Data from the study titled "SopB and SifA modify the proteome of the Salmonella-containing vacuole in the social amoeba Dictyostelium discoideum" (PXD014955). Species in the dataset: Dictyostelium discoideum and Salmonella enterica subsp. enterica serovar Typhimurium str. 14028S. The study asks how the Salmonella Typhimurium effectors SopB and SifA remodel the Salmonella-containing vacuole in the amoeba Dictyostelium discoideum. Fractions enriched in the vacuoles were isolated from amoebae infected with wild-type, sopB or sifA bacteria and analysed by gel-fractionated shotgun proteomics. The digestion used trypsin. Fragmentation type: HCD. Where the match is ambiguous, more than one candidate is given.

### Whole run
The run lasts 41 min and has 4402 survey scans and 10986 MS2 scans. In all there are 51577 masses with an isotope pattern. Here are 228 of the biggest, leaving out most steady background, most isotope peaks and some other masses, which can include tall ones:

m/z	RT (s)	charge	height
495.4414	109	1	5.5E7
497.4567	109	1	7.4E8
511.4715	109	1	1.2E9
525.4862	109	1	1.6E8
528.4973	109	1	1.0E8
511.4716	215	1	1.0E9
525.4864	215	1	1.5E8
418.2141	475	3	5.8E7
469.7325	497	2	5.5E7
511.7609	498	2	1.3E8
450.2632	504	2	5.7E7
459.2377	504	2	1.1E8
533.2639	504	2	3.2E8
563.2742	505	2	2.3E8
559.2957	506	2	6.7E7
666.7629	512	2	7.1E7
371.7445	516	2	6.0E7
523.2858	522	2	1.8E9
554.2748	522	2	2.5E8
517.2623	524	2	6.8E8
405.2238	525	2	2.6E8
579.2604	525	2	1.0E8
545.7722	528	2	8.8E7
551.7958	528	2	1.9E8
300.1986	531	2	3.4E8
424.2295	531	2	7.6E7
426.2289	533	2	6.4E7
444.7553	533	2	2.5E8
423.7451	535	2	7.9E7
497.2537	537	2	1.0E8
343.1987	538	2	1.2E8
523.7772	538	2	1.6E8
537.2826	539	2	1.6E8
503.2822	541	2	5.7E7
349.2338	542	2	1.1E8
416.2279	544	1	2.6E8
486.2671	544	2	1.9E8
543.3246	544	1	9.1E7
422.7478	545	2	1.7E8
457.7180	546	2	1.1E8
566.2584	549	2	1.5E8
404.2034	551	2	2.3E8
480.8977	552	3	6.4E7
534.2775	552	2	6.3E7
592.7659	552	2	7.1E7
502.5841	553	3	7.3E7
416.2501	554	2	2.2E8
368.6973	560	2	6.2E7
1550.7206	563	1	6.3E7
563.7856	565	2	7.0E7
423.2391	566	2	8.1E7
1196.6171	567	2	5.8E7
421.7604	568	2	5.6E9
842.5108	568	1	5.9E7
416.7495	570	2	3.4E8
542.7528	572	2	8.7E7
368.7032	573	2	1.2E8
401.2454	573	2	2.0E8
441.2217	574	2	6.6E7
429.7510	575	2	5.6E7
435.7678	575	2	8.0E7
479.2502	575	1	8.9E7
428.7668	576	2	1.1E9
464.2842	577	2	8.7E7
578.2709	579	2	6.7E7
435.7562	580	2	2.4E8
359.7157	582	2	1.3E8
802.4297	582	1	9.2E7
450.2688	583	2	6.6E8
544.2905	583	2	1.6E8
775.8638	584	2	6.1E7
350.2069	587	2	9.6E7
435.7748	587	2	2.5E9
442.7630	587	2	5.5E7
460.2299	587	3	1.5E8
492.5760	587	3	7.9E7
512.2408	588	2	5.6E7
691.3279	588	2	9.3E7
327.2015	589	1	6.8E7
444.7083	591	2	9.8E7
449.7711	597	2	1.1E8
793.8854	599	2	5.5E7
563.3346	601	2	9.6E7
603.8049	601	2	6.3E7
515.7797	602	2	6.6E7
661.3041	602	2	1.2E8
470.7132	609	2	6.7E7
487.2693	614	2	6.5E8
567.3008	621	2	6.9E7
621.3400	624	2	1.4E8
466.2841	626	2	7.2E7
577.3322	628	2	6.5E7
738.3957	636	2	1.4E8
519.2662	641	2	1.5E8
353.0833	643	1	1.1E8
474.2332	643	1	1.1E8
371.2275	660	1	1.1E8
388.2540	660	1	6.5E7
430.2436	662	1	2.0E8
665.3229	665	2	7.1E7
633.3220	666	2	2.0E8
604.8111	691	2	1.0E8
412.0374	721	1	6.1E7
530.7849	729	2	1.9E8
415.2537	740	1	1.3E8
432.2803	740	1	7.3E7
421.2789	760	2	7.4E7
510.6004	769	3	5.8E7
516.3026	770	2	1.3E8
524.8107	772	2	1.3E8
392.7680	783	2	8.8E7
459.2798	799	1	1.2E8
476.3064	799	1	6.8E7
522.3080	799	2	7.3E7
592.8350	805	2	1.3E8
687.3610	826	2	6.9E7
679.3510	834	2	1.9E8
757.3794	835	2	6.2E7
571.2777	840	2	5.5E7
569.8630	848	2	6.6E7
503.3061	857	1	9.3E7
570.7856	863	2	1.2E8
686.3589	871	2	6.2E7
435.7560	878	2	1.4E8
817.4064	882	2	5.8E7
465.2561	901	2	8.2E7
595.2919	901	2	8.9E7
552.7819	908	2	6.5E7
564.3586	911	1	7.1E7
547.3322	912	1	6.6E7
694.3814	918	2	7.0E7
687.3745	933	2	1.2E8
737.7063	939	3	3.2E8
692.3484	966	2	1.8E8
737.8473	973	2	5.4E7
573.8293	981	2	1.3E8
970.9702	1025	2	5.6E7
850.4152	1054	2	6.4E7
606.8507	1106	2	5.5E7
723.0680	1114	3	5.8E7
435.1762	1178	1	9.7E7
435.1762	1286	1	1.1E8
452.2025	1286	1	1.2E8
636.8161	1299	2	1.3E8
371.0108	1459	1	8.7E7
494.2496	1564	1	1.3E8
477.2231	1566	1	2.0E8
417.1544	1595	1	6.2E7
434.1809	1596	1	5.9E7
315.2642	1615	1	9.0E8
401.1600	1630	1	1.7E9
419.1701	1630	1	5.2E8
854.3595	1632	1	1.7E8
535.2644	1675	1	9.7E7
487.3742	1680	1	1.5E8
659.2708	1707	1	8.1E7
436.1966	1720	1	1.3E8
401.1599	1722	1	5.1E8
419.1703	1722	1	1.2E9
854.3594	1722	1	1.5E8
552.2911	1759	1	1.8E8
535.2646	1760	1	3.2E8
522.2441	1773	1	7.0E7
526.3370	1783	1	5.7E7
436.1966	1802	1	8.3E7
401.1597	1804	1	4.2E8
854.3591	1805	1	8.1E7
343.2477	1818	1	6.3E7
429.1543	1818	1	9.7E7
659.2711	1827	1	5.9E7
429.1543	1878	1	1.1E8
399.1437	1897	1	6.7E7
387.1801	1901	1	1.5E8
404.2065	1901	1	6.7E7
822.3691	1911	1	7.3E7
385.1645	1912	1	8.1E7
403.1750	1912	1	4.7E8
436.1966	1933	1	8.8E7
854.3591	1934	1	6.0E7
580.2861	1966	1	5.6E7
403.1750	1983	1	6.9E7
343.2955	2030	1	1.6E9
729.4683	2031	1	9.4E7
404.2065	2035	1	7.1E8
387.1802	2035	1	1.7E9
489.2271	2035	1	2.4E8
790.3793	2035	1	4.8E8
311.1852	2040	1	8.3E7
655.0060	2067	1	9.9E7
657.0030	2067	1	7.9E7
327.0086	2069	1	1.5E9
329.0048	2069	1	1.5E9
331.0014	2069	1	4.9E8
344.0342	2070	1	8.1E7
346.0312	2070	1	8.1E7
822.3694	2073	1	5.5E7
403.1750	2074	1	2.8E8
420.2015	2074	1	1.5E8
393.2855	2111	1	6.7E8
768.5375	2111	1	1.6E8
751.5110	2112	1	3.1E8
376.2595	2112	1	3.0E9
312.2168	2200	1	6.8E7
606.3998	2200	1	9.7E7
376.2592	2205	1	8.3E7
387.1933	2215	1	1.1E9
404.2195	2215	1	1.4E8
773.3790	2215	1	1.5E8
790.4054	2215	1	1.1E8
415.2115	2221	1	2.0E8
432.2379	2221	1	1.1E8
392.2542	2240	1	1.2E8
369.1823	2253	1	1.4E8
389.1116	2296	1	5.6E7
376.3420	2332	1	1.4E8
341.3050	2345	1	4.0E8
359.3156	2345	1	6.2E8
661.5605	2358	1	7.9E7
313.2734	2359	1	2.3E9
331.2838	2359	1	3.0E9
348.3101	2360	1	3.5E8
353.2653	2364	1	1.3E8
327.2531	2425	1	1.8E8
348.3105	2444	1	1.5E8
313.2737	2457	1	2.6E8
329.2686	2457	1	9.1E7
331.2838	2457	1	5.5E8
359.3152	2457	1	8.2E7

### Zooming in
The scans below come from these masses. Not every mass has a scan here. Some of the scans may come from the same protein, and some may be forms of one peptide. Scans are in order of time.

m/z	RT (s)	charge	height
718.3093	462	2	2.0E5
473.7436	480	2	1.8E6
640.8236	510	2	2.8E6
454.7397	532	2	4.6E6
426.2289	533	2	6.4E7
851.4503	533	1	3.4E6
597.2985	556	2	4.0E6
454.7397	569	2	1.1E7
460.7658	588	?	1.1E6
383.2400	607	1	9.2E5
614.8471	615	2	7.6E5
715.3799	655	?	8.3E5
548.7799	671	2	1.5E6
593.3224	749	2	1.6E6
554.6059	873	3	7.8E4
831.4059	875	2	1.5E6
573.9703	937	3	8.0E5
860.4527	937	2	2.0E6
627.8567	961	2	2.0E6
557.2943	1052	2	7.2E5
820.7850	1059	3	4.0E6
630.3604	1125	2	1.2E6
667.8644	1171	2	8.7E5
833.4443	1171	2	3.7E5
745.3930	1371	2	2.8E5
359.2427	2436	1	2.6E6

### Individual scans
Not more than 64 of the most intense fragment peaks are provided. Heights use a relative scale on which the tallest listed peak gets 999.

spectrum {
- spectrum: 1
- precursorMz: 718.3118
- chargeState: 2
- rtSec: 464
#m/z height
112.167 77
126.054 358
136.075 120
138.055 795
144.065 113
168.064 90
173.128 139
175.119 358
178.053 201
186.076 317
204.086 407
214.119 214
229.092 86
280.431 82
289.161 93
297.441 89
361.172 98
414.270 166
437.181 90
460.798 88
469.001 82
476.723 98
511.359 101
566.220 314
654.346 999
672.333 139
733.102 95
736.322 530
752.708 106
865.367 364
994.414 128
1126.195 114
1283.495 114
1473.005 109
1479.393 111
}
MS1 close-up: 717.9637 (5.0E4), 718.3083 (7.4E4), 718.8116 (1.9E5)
Peptide call: VNNNEEGIEM(ox)DR
ID confidence: very strong
What each peak is: 175.119 -> y1 | 214.119 -> b2 | 437.181 -> y3 | 566.220 -> y4 | 672.333 -> y6-CH4SO | 736.322 -> y6 | 865.367 -> y7 | 994.414 -> y8

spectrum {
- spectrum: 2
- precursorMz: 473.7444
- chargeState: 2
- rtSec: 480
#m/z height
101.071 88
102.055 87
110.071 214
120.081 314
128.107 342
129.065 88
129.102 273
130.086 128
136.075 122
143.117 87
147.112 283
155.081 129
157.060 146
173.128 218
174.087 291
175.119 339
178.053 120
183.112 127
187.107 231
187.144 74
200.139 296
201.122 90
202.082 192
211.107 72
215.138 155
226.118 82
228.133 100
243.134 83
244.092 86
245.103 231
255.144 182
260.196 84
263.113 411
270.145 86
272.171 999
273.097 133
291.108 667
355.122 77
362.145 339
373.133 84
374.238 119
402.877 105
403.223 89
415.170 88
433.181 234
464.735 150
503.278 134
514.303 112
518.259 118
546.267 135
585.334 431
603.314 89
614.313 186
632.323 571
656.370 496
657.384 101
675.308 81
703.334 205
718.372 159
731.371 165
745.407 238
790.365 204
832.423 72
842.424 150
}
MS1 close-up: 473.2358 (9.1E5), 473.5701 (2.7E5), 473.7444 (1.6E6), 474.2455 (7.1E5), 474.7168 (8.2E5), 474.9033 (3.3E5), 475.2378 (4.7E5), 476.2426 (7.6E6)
Peptide call: NSIEENIK
ID confidence: strong
What each peak is: 102.055 -> E immonium | 129.102 -> y1-H2O | 130.086 -> y1-NH3 | 147.112 -> y1 | 174.087 -> a2 | 202.082 -> b2 | 260.196 -> y2 | 374.238 -> y3 | 464.735 -> precursor-H2O++ | 503.278 -> y4 | 614.313 -> y5-H2O | 632.323 -> y5 | 745.407 -> y6

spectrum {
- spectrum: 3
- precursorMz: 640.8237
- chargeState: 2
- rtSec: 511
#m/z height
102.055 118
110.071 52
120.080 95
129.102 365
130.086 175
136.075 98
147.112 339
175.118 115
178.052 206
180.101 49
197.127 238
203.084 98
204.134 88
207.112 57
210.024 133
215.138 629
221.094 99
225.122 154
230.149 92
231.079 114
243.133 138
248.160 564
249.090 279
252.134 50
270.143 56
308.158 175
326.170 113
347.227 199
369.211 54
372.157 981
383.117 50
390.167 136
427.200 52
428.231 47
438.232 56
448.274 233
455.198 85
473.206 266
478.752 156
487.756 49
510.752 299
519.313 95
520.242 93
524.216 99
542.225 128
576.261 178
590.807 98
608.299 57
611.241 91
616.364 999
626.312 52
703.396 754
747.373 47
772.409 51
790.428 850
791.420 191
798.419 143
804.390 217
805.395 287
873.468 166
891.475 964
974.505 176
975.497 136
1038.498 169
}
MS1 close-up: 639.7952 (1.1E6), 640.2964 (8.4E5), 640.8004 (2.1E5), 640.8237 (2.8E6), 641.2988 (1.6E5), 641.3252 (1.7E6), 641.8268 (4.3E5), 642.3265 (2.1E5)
Peptide call: ELM(ox)TSSPATVTK
ID confidence: very strong
What each peak is: 102.055 -> a1 | 129.102 -> y1-H2O | 130.086 -> y1-NH3 | 147.112 -> y1 | 215.138 -> a2 | 221.094 -> internal M(ox)T-CO | 225.122 -> b2-H2O | 230.149 -> y2-H2O | 231.079 -> internal M(ox)T-H2O | 243.133 -> b2 | 248.160 -> y2 | 249.090 -> internal M(ox)T | 252.134 -> internal PAT-H2O | 270.143 -> internal PAT | 326.170 -> b3-CH4SO | 347.227 -> y3 | 369.211 -> internal PATV | 372.157 -> b3-H2O | 390.167 -> b3 | 448.274 -> y4 | 473.206 -> b4-H2O | 510.752 -> y10-H2O++ | 519.313 -> y5 | 616.364 -> y6 | 703.396 -> y7 | 790.428 -> y8 | 873.468 -> y9-H2O | 891.475 -> y9 | 974.505 -> y10-CH4SO

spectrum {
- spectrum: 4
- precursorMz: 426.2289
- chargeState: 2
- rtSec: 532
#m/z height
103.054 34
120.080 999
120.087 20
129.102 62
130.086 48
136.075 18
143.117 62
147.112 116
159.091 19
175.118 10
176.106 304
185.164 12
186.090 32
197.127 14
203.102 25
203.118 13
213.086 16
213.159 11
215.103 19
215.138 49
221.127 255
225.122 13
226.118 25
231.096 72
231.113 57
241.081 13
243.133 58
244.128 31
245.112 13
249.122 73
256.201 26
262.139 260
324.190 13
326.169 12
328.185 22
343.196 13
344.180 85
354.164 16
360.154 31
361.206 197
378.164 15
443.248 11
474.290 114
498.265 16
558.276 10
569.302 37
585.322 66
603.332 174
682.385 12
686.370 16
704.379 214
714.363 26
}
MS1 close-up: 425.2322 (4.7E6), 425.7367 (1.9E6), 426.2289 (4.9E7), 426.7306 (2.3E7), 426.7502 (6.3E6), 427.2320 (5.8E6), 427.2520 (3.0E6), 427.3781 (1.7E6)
Peptide call: FTEIVDK
ID confidence: very strong
What each peak is: 120.080 -> F immonium | 129.102 -> y1-H2O | 130.086 -> y1-NH3 | 147.112 -> y1 | 185.164 -> internal IV-CO | 203.102 -> internal TE-CO | 213.086 -> internal TE-H2O | 213.159 -> internal IV | 215.103 -> internal VD | 215.138 -> internal EI-CO | 221.127 -> a2 | 225.122 -> internal EI-H2O | 231.096 -> internal TE | 231.113 -> b2-H2O | 243.133 -> internal EI | 244.128 -> y2-H2O | 245.112 -> y2-NH3 | 249.122 -> b2 | 262.139 -> y2 | 328.185 -> internal IVD | 343.196 -> y3-H2O | 344.180 -> y3-NH3 | 360.154 -> b3-H2O | 361.206 -> y3 | 378.164 -> b3 | 443.248 -> internal TEIV | 474.290 -> y4 | 585.322 -> y5-H2O | 603.332 -> y5 | 686.370 -> y6-H2O | 704.379 -> y6

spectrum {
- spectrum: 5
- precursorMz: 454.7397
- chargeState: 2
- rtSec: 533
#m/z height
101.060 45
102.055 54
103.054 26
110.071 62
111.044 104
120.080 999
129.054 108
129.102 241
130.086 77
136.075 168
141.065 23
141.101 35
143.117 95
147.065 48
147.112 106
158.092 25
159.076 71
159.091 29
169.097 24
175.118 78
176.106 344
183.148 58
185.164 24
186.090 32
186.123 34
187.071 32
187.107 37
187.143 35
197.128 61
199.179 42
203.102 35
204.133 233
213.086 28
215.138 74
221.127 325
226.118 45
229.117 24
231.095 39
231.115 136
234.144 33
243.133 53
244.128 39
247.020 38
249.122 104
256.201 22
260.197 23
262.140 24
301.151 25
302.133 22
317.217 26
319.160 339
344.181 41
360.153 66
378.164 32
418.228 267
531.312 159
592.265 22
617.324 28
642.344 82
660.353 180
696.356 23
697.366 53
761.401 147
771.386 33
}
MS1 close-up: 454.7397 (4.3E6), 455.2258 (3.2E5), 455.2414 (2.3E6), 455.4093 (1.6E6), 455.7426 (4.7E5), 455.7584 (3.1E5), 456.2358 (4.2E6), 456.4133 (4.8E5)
Relative to scan 4, this peptide measures about 57.02 Da heavier. Shared peaks include scan 4's b2, b3 and y1. Moved by the same mass: scan 4's y2 to 319.160, y3 to 418.228, y4 to 531.312, y5 to 660.353, y6 to 761.401.
Peptide call: FTEIVD(cam)K
ID confidence: moderate
What each peak is: 102.055 -> E immonium | 120.080 -> F immonium | 129.102 -> y1-H2O | 130.086 -> y1-NH3 | 147.112 -> y1 | 203.102 -> internal TE-CO | 213.086 -> internal TE-H2O | 215.138 -> internal EI-CO | 221.127 -> a2 | 231.095 -> internal TE | 231.115 -> b2-H2O | 243.133 -> internal EI | 249.122 -> b2 | 301.151 -> y2-H2O | 302.133 -> y2-NH3 | 319.160 -> y2 | 344.181 -> internal TEI | 360.153 -> b3-H2O | 378.164 -> b3 | 418.228 -> y3 | 531.312 -> y4 | 642.344 -> y5-H2O | 660.353 -> y5 | 761.401 -> y6

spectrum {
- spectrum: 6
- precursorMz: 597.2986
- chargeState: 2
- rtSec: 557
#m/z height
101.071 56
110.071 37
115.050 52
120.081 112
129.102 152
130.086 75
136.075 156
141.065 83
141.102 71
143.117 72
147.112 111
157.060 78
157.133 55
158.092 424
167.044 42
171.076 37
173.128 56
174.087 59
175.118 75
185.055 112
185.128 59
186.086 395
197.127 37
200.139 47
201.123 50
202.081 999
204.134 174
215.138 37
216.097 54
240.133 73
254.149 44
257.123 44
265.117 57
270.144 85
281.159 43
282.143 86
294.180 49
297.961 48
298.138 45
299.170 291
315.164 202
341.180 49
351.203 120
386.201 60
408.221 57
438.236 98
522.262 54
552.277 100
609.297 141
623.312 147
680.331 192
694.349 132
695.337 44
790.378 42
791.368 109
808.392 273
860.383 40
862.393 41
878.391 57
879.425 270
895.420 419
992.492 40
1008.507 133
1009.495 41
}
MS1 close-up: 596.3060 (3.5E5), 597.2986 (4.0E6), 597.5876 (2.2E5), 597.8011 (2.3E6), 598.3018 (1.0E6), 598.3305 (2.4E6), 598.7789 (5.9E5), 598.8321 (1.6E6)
Peptide call: NALSQASNNFK
ID confidence: very strong
What each peak is: 101.071 -> Q immonium | 120.081 -> F immonium | 129.102 -> y1-H2O | 130.086 -> y1-NH3 | 147.112 -> y1 | 157.133 -> internal AL-CO | 158.092 -> a2 | 173.128 -> internal LS-CO | 174.087 -> internal SN-CO | 185.128 -> internal AL | 186.086 -> b2 | 201.123 -> internal LS | 202.081 -> internal SN | 216.097 -> internal SQ | 281.159 -> b3-H2O | 282.143 -> b3-NH3 | 294.180 -> y2 | 299.170 -> b3 | 386.201 -> b4 | 408.221 -> y3 | 522.262 -> y4 | 609.297 -> y5 | 680.331 -> y6 | 790.378 -> y7-H2O | 791.368 -> y7-NH3 | 808.392 -> y7 | 878.391 -> y8-NH3 | 895.420 -> y8 | 1008.507 -> y9

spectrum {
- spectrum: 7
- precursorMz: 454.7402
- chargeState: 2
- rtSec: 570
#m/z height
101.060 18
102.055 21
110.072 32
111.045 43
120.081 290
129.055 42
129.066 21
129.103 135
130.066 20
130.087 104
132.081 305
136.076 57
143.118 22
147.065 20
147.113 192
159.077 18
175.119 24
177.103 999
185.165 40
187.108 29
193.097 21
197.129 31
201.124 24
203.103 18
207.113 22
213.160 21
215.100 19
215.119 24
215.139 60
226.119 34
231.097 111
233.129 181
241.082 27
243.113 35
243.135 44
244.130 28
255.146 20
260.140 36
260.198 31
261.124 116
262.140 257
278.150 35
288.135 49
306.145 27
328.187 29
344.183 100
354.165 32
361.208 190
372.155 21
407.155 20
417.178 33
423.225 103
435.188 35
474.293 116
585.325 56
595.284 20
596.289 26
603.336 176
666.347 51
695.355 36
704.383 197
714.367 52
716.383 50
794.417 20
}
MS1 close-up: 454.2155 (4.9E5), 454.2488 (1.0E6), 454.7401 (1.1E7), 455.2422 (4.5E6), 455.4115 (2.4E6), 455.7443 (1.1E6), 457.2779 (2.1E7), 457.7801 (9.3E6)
Compared with scan 4, this peptide measures about 57.02 Da heavier. The peaks in common include that scan's y1, y2, y3, y4, y5 and y6. Shifted by that mass: scan 4's b2 to 306.145, b3 to 435.188.
Peptide call: (cam)-FTEIVDK
ID confidence: strong
What each peak is: 102.055 -> E immonium | 120.081 -> F immonium | 129.103 -> y1-H2O | 130.087 -> y1-NH3 | 147.113 -> y1 | 177.103 -> a1 | 185.165 -> internal IV-CO | 203.103 -> internal TE-CO | 213.160 -> internal IV | 215.139 -> internal EI-CO | 231.097 -> internal TE | 243.135 -> internal EI | 244.130 -> y2-H2O | 262.140 -> y2 | 278.150 -> a2 | 288.135 -> b2-H2O | 306.145 -> b2 | 328.187 -> internal IVD | 344.183 -> y3-NH3 | 361.208 -> y3 | 417.178 -> b3-H2O | 435.188 -> b3 | 474.293 -> y4 | 585.325 -> y5-H2O | 603.336 -> y5 | 704.383 -> y6

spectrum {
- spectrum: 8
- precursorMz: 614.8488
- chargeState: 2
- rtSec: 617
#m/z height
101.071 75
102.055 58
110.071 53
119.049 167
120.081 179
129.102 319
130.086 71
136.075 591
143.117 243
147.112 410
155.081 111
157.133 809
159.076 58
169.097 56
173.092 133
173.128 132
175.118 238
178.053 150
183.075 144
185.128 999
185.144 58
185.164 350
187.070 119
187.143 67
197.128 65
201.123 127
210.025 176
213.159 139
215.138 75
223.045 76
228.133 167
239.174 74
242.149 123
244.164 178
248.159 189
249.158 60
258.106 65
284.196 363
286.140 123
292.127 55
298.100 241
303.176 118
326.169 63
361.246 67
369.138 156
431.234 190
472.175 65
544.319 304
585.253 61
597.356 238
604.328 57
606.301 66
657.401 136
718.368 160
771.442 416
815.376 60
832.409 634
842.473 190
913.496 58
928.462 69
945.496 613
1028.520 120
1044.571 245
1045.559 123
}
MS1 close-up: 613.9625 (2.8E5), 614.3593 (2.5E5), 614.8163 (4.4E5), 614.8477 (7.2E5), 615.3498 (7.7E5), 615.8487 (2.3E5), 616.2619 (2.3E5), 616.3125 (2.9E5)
Peptide call: ALVLNNNEITK
ID confidence: very strong
What each peak is: 102.055 -> E immonium | 129.102 -> y1-H2O | 130.086 -> y1-NH3 | 147.112 -> y1 | 157.133 -> a2 | 185.128 -> b2 | 248.159 -> y2 | 284.196 -> b3 | 361.246 -> y3 | 472.175 -> internal NNNE | 604.328 -> y5 | 718.368 -> y6 | 832.409 -> y7 | 928.462 -> y8-NH3 | 945.496 -> y8 | 1044.571 -> y9

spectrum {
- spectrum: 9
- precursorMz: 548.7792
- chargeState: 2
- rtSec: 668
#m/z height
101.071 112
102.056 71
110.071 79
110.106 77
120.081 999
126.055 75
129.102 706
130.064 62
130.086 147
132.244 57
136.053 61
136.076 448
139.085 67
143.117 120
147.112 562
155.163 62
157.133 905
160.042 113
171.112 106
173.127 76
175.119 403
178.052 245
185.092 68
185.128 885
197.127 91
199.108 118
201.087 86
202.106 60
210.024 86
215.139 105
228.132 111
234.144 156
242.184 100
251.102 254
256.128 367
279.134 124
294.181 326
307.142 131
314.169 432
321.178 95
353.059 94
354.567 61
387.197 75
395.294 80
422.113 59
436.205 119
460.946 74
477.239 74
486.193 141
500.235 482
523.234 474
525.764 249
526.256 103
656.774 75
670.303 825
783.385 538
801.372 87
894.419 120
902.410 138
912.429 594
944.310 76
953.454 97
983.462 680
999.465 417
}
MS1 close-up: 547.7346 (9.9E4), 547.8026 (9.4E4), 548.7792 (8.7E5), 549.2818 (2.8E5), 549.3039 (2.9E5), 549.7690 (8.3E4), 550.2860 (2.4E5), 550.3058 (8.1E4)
Peptide call: IAELFSDSSK
ID confidence: very strong
What each peak is: 102.056 -> E immonium | 120.081 -> F immonium | 129.102 -> y1-H2O | 130.086 -> y1-NH3 | 147.112 -> y1 | 157.133 -> a2 | 185.128 -> b2 | 201.087 -> internal AE | 234.144 -> y2 | 314.169 -> b3 | 321.178 -> y3 | 436.205 -> y4 | 523.234 -> y5 | 670.303 -> y6 | 783.385 -> y7 | 894.419 -> y8-H2O | 912.429 -> y8 | 983.462 -> y9

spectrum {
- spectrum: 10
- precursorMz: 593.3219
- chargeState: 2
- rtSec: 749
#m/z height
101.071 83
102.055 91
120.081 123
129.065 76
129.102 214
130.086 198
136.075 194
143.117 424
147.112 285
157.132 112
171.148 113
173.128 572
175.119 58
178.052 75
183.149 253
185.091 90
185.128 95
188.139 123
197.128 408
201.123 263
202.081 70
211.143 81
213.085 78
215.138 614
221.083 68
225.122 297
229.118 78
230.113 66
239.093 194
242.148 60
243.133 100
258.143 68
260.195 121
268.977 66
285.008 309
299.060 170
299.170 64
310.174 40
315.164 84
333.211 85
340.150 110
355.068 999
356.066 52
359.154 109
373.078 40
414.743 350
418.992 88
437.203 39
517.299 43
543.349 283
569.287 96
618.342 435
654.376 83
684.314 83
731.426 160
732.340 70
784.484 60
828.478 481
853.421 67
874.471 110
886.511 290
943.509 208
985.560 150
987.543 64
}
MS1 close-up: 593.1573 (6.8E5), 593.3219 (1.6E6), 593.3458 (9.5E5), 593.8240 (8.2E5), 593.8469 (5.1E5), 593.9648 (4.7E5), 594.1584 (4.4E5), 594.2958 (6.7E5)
Peptide call: EIDPITQEIK
ID confidence: very strong
What each peak is: 101.071 -> Q immonium | 102.055 -> a1 | 129.102 -> y1-H2O | 130.086 -> y1-NH3 | 147.112 -> y1 | 215.138 -> a2 | 225.122 -> b2-H2O | 243.133 -> b2 | 260.195 -> y2 | 340.150 -> b3-H2O | 359.154 -> internal TQE | 414.743 -> y7++ | 437.203 -> b4-H2O | 517.299 -> y4 | 569.287 -> internal PITQE | 618.342 -> y5 | 731.426 -> y6 | 828.478 -> y7 | 943.509 -> y8

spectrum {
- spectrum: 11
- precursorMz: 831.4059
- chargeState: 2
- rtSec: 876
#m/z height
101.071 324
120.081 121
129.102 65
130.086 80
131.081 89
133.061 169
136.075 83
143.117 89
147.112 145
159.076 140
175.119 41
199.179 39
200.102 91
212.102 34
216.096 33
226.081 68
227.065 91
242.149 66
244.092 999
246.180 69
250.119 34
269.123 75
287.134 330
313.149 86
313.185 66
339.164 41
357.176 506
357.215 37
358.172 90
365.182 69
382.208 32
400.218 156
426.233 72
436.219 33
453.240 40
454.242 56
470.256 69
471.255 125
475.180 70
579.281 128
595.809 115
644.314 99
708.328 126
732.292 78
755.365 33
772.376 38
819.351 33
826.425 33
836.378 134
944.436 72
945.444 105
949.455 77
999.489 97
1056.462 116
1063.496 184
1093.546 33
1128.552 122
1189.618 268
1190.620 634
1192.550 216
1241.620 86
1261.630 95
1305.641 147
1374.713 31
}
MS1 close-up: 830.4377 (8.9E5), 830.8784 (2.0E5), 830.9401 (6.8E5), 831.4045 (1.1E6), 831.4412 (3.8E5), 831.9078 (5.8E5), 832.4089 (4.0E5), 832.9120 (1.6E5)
Peptide call: DQLLENLQEGM(ox)EVK
ID confidence: very strong
What each peak is: 101.071 -> Q immonium | 129.102 -> y1-H2O | 130.086 -> y1-NH3 | 147.112 -> y1 | 216.096 -> a2 | 226.081 -> b2-H2O | 227.065 -> b2-NH3 | 242.149 -> internal QL | 244.092 -> b2 | 246.180 -> y2 | 339.164 -> b3-H2O | 357.176 -> b3 | 357.215 -> y3-H2O | 453.240 -> b4-NH3 | 470.256 -> b4 | 579.281 -> y5 | 644.314 -> y11-H2O++ | 708.328 -> y6 | 772.376 -> y7-CH4SO | 819.351 -> y7-NH3 | 826.425 -> b7 | 836.378 -> y7 | 949.455 -> y8 | 1063.496 -> y9 | 1128.552 -> y10-CH4SO | 1192.550 -> y10 | 1305.641 -> y11

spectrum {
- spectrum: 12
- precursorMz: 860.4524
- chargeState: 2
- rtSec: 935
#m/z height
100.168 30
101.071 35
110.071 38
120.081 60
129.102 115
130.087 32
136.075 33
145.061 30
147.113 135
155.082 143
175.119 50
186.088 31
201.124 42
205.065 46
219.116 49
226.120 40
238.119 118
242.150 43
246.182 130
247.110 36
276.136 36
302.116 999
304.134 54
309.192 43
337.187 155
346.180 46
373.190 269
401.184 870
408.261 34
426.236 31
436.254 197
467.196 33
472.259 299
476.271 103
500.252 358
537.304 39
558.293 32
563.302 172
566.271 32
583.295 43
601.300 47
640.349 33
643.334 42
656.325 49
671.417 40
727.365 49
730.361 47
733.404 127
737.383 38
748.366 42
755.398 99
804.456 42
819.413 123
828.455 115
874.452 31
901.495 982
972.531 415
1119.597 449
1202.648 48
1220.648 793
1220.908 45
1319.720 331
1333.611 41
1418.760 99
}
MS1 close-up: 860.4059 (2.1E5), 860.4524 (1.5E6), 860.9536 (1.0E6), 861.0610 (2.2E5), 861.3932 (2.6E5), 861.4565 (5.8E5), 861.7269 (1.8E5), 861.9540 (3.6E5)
Peptide call: PGM(ox)VVTFAPAGLSTEVK
ID confidence: very strong
What each peak is: 120.081 -> F immonium | 129.102 -> y1-H2O | 130.087 -> y1-NH3 | 147.113 -> y1 | 155.082 -> b2 | 201.124 -> internal VT | 205.065 -> internal GM(ox) | 219.116 -> internal M(ox)V-CO | 226.120 -> internal PAG | 238.119 -> b3-CH4SO | 242.150 -> internal AGL | 246.182 -> y2 | 247.110 -> internal M(ox)V | 302.116 -> b3 | 304.134 -> internal GM(ox)V | 337.187 -> b4-CH4SO | 346.180 -> internal M(ox)VV | 373.190 -> a4 | 401.184 -> b4 | 426.236 -> internal PAGLS | 436.254 -> b5-CH4SO | 472.259 -> a5 | 476.271 -> y4 | 500.252 -> b5 | 537.304 -> b6-CH4SO | 563.302 -> y5 | 583.295 -> b6-H2O | 601.300 -> b6 | 730.361 -> b7-H2O | 733.404 -> y7 | 748.366 -> b7 | 804.456 -> y8 | 819.413 -> b8 | 828.455 -> precursor-CH4SO++ | 901.495 -> y9 | 972.531 -> y10 | 1119.597 -> y11 | 1202.648 -> y12-H2O | 1220.648 -> y12 | 1319.720 -> y13

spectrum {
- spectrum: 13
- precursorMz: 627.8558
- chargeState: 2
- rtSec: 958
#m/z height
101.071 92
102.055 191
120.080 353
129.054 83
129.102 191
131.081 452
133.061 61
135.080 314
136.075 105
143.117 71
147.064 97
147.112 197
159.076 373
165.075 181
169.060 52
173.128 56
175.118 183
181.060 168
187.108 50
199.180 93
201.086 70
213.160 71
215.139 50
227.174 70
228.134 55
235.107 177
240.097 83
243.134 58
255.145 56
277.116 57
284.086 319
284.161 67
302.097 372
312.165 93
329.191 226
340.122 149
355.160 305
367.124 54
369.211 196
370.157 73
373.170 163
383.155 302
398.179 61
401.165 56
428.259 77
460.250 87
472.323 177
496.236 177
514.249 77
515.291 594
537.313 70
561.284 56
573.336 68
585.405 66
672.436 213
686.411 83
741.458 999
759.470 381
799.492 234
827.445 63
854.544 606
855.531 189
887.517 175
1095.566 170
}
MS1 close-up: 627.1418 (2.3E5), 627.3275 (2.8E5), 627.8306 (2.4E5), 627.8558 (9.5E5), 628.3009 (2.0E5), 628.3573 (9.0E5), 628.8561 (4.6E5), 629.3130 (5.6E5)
Peptide call: EGDVLLISVGPR
ID confidence: very strong
What each peak is: 102.055 -> a1 | 159.076 -> a2 | 169.060 -> b2-H2O | 175.118 -> y1 | 187.108 -> internal SV | 199.180 -> internal LL-CO | 213.160 -> internal VL | 227.174 -> internal LL | 255.145 -> y2-NH3 | 284.086 -> b3-H2O | 302.097 -> b3 | 312.165 -> y3-NH3 | 329.191 -> y3 | 373.170 -> a4 | 383.155 -> b4-H2O | 401.165 -> b4 | 428.259 -> y4 | 496.236 -> b5-H2O | 514.249 -> b5 | 515.291 -> y5 | 741.458 -> y7 | 827.445 -> b8 | 854.544 -> y8

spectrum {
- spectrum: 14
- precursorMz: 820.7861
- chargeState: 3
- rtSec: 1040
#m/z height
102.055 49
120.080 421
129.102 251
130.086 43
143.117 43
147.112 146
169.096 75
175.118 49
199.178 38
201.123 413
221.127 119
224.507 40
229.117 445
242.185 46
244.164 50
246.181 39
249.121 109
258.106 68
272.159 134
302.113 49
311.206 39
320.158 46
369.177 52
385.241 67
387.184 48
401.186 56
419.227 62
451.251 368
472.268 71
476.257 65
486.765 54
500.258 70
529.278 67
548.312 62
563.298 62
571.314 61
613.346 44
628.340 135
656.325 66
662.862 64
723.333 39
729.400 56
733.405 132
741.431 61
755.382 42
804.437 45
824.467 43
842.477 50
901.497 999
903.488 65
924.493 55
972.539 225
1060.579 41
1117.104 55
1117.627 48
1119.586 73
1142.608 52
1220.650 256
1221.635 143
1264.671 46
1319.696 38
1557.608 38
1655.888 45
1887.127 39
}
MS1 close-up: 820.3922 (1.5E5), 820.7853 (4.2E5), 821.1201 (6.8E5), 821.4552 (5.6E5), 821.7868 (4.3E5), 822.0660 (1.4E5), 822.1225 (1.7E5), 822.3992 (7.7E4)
Against scan 12, this peptide measures about 740.45 Da heavier. The peaks in common include that scan's y2, y5, y7, y9, y10, y11, y12 and y13.
Peptide call: VETGIIKPGM(ox)VVTFAPAGLSTEVK
ID confidence: very strong
What each peak is: 102.055 -> E immonium | 120.080 -> F immonium | 129.102 -> y1-H2O | 130.086 -> y1-NH3 | 147.112 -> y1 | 169.096 -> internal AP | 201.123 -> a2 | 221.127 -> internal TF-CO | 229.117 -> b2 | 242.185 -> internal IK | 246.181 -> y2 | 249.121 -> internal TF | 272.159 -> internal TGI | 302.113 -> internal PGM(ox) | 320.158 -> internal TFA | 369.177 -> b4-H2O | 385.241 -> internal TGII | 387.184 -> b4 | 401.186 -> internal PGM(ox)V | 419.227 -> internal VTFA | 451.251 -> y9++ | 486.765 -> y10++ | 500.258 -> b5 | 563.298 -> y5 | 571.314 -> b11++ | 613.346 -> b6 | 662.862 -> b13-NH3++ | 733.405 -> y7 | 804.437 -> y8 | 901.497 -> y9 | 924.493 -> y18++ | 972.539 -> y10 | 1119.586 -> y11 | 1220.650 -> y12 | 1319.696 -> y13 | 1655.888 -> y17-CH4SO

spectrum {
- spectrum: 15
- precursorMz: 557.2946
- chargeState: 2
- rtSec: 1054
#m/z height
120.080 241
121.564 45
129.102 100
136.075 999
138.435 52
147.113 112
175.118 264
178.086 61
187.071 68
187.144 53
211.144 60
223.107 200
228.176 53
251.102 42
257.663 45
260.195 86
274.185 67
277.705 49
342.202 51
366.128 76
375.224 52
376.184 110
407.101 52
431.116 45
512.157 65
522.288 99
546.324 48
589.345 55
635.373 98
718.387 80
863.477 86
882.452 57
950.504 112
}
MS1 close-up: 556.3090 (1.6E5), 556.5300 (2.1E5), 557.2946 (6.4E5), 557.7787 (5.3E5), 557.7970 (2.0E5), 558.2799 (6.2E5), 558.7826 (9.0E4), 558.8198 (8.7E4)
Peptide call: YSDILFDLK
ID confidence: very strong
What each peak is: 120.080 -> F immonium | 129.102 -> y1-H2O | 136.075 -> Y immonium | 147.113 -> y1 | 223.107 -> a2 | 251.102 -> b2 | 260.195 -> y2 | 342.202 -> internal DIL | 366.128 -> b3 | 375.224 -> y3 | 376.184 -> internal LFD | 522.288 -> y4 | 635.373 -> y5 | 863.477 -> y7 | 950.504 -> y8

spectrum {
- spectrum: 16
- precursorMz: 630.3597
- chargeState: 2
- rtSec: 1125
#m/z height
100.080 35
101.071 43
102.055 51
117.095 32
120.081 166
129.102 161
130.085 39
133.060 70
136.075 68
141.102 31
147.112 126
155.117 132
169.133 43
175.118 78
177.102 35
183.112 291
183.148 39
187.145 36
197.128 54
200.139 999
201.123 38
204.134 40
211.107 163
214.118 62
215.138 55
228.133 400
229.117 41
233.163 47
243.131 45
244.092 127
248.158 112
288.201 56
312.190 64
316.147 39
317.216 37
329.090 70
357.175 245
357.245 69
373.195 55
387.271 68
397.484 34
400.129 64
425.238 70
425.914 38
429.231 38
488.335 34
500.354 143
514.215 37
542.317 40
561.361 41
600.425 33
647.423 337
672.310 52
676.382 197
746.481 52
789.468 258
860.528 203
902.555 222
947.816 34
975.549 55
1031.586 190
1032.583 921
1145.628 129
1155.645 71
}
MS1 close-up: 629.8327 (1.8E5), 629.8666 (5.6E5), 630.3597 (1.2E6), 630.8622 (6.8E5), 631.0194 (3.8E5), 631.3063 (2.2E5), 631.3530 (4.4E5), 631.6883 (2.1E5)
Peptide call: NLGDNVFLVIR
ID confidence: very strong
What each peak is: 120.081 -> F immonium | 175.118 -> y1 | 200.139 -> a2 | 211.107 -> b2-NH3 | 214.118 -> internal NV | 228.133 -> b2 | 288.201 -> y2 | 387.271 -> y3 | 500.354 -> y4 | 647.423 -> y5 | 746.481 -> y6 | 860.528 -> y7 | 975.549 -> y8 | 1032.583 -> y9
Probable second peptide in the scan: INQLLDSLLTK, charge 2, m/z 629.37; its peaks: 147.112 -> y1 | 248.158 -> y2 | 561.361 -> y5 | 676.382 -> y6 | 789.468 -> y7 | 902.555 -> y8

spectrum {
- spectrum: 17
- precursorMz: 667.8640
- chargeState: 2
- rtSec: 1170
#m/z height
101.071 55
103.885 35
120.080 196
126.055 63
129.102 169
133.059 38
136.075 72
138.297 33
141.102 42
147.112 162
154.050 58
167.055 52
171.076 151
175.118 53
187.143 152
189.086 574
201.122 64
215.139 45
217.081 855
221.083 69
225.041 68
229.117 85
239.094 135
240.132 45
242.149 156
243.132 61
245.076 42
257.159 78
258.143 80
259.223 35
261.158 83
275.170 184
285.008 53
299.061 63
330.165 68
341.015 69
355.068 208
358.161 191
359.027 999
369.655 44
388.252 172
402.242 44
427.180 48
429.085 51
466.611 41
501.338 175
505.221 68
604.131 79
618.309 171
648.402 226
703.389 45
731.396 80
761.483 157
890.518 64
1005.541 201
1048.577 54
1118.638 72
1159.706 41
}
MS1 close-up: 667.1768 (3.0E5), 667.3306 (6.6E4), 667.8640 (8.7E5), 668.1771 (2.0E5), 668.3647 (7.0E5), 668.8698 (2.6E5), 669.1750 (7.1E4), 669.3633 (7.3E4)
Peptide call: SELDELFLIQK
ID confidence: very strong
What each peak is: 101.071 -> Q immonium | 120.080 -> F immonium | 129.102 -> y1-H2O | 147.112 -> y1 | 189.086 -> a2 | 201.122 -> internal LD-CO | 215.139 -> internal EL-CO | 217.081 -> b2 | 229.117 -> internal LD | 242.149 -> internal IQ | 243.132 -> internal EL | 245.076 -> internal DE | 257.159 -> y2-H2O | 258.143 -> y2-NH3 | 261.158 -> internal LF | 275.170 -> y2 | 330.165 -> b3 | 358.161 -> internal ELD | 388.252 -> y3 | 427.180 -> b4-H2O | 501.338 -> y4 | 648.402 -> y5 | 761.483 -> y6 | 890.518 -> y7 | 1005.541 -> y8 | 1118.638 -> y9

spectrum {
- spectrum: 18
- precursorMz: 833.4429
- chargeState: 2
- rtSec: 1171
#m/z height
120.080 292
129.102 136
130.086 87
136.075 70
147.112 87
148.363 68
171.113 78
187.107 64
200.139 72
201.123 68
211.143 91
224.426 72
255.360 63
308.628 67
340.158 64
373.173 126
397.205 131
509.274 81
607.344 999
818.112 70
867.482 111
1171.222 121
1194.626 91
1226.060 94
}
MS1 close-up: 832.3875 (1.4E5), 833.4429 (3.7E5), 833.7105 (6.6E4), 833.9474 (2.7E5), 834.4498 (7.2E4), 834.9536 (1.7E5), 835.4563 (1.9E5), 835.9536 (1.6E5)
Peptide call: SDLGVNNVFIPLYSK
ID confidence: strong
What each peak is: 120.080 -> F immonium | 129.102 -> y1-H2O | 130.086 -> y1-NH3 | 136.075 -> Y immonium | 147.112 -> y1 | 171.113 -> internal LG | 211.143 -> internal IP | 373.173 -> b4 | 397.205 -> y3 | 607.344 -> y5 | 867.482 -> y7

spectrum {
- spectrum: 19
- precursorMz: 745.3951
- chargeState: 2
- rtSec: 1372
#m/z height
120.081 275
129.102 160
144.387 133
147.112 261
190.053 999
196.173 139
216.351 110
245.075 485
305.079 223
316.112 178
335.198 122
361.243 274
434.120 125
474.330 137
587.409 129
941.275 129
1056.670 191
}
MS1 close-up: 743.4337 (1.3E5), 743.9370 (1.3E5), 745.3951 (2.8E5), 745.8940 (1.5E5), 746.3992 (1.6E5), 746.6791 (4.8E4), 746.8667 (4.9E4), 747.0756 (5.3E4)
Peptide call: (ac)-M(ox)DEADGIILITLK
ID confidence: very strong
What each peak is: 129.102 -> y1-H2O | 147.112 -> y1 | 190.053 -> b1 | 245.075 -> internal DE | 305.079 -> b2 | 316.112 -> internal DEA | 361.243 -> y3 | 434.120 -> b3 | 474.330 -> y4 | 587.409 -> y5 | 1056.670 -> y10

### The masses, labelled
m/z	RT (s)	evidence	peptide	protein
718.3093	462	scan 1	VNNNEEGIEM(ox)DR	patB
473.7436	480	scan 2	NSIEENIK	maspS
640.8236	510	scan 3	ELM(ox)TSSPATVTK	maspS
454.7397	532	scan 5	FTEIVD(cam)K (uncertain)	eef1a1, if the peptide is right
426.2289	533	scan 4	FTEIVDK	eef1a1
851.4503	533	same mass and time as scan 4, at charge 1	FTEIVDK	eef1a1
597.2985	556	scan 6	NALSQASNNFK	maspS
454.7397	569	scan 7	(cam)-FTEIVDK	eef1a1
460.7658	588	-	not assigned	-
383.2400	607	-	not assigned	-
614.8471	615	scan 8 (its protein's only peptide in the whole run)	ALVLNNNEITK	Leucine-rich repeat-containing protein (Q54G40) (rests on one peptide)
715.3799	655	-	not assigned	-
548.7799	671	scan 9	IAELFSDSSK	Uncharacterized protein (Q54YB2)
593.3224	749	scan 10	EIDPITQEIK	Glucosidase 2 subunit beta (Q55BK1)
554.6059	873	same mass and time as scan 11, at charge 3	DQLLENLQEGM(ox)EVK	rpsA
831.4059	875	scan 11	DQLLENLQEGM(ox)EVK	rpsA
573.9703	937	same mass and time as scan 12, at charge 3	PGM(ox)VVTFAPAGLSTEVK	eef1a1
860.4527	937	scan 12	PGM(ox)VVTFAPAGLSTEVK	eef1a1
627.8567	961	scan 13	EGDVLLISVGPR	maspS
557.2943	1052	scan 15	YSDILFDLK	Uncharacterized protein (Q54YB2)
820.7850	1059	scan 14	VETGIIKPGM(ox)VVTFAPAGLSTEVK	eef1a1
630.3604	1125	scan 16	NLGDNVFLVIR	maspS
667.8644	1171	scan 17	SELDELFLIQK	maspS
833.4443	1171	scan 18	SDLGVNNVFIPLYSK	Glucosidase 2 subunit beta (Q55BK1)
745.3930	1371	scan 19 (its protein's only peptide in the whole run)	(ac)-M(ox)DEADGIILITLK	DDB_G0285813 (rests on one peptide)
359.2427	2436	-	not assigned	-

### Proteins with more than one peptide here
- Scans 2, 3, 6, 13, 16 and 17: 6 peptides of Aspartate--tRNA ligase, mitochondrial (maspS, Q55C99). These scans cover residues 103-113, 144-151, 403-413, 481-492 and 670-692 of its 692 residues.
- Scans 4, 7, 12 and 14: 3 peptides of Elongation factor 1-alpha (eef1a1, P0CT31). These scans cover residues 255-278 and 360-366 of its 453 residues. Scan 5 may belong here too.
- Scans 9 and 15: 2 peptides of Uncharacterized protein (DDB_G0278663, Q54YB2). These scans cover residues 78-87 and 398-406 of its 609 residues.
- Scans 10 and 18: 2 peptides of Glucosidase 2 subunit beta (DDB_G0271120, Q55BK1). These scans cover residues 170-179 and 406-420 of its 524 residues.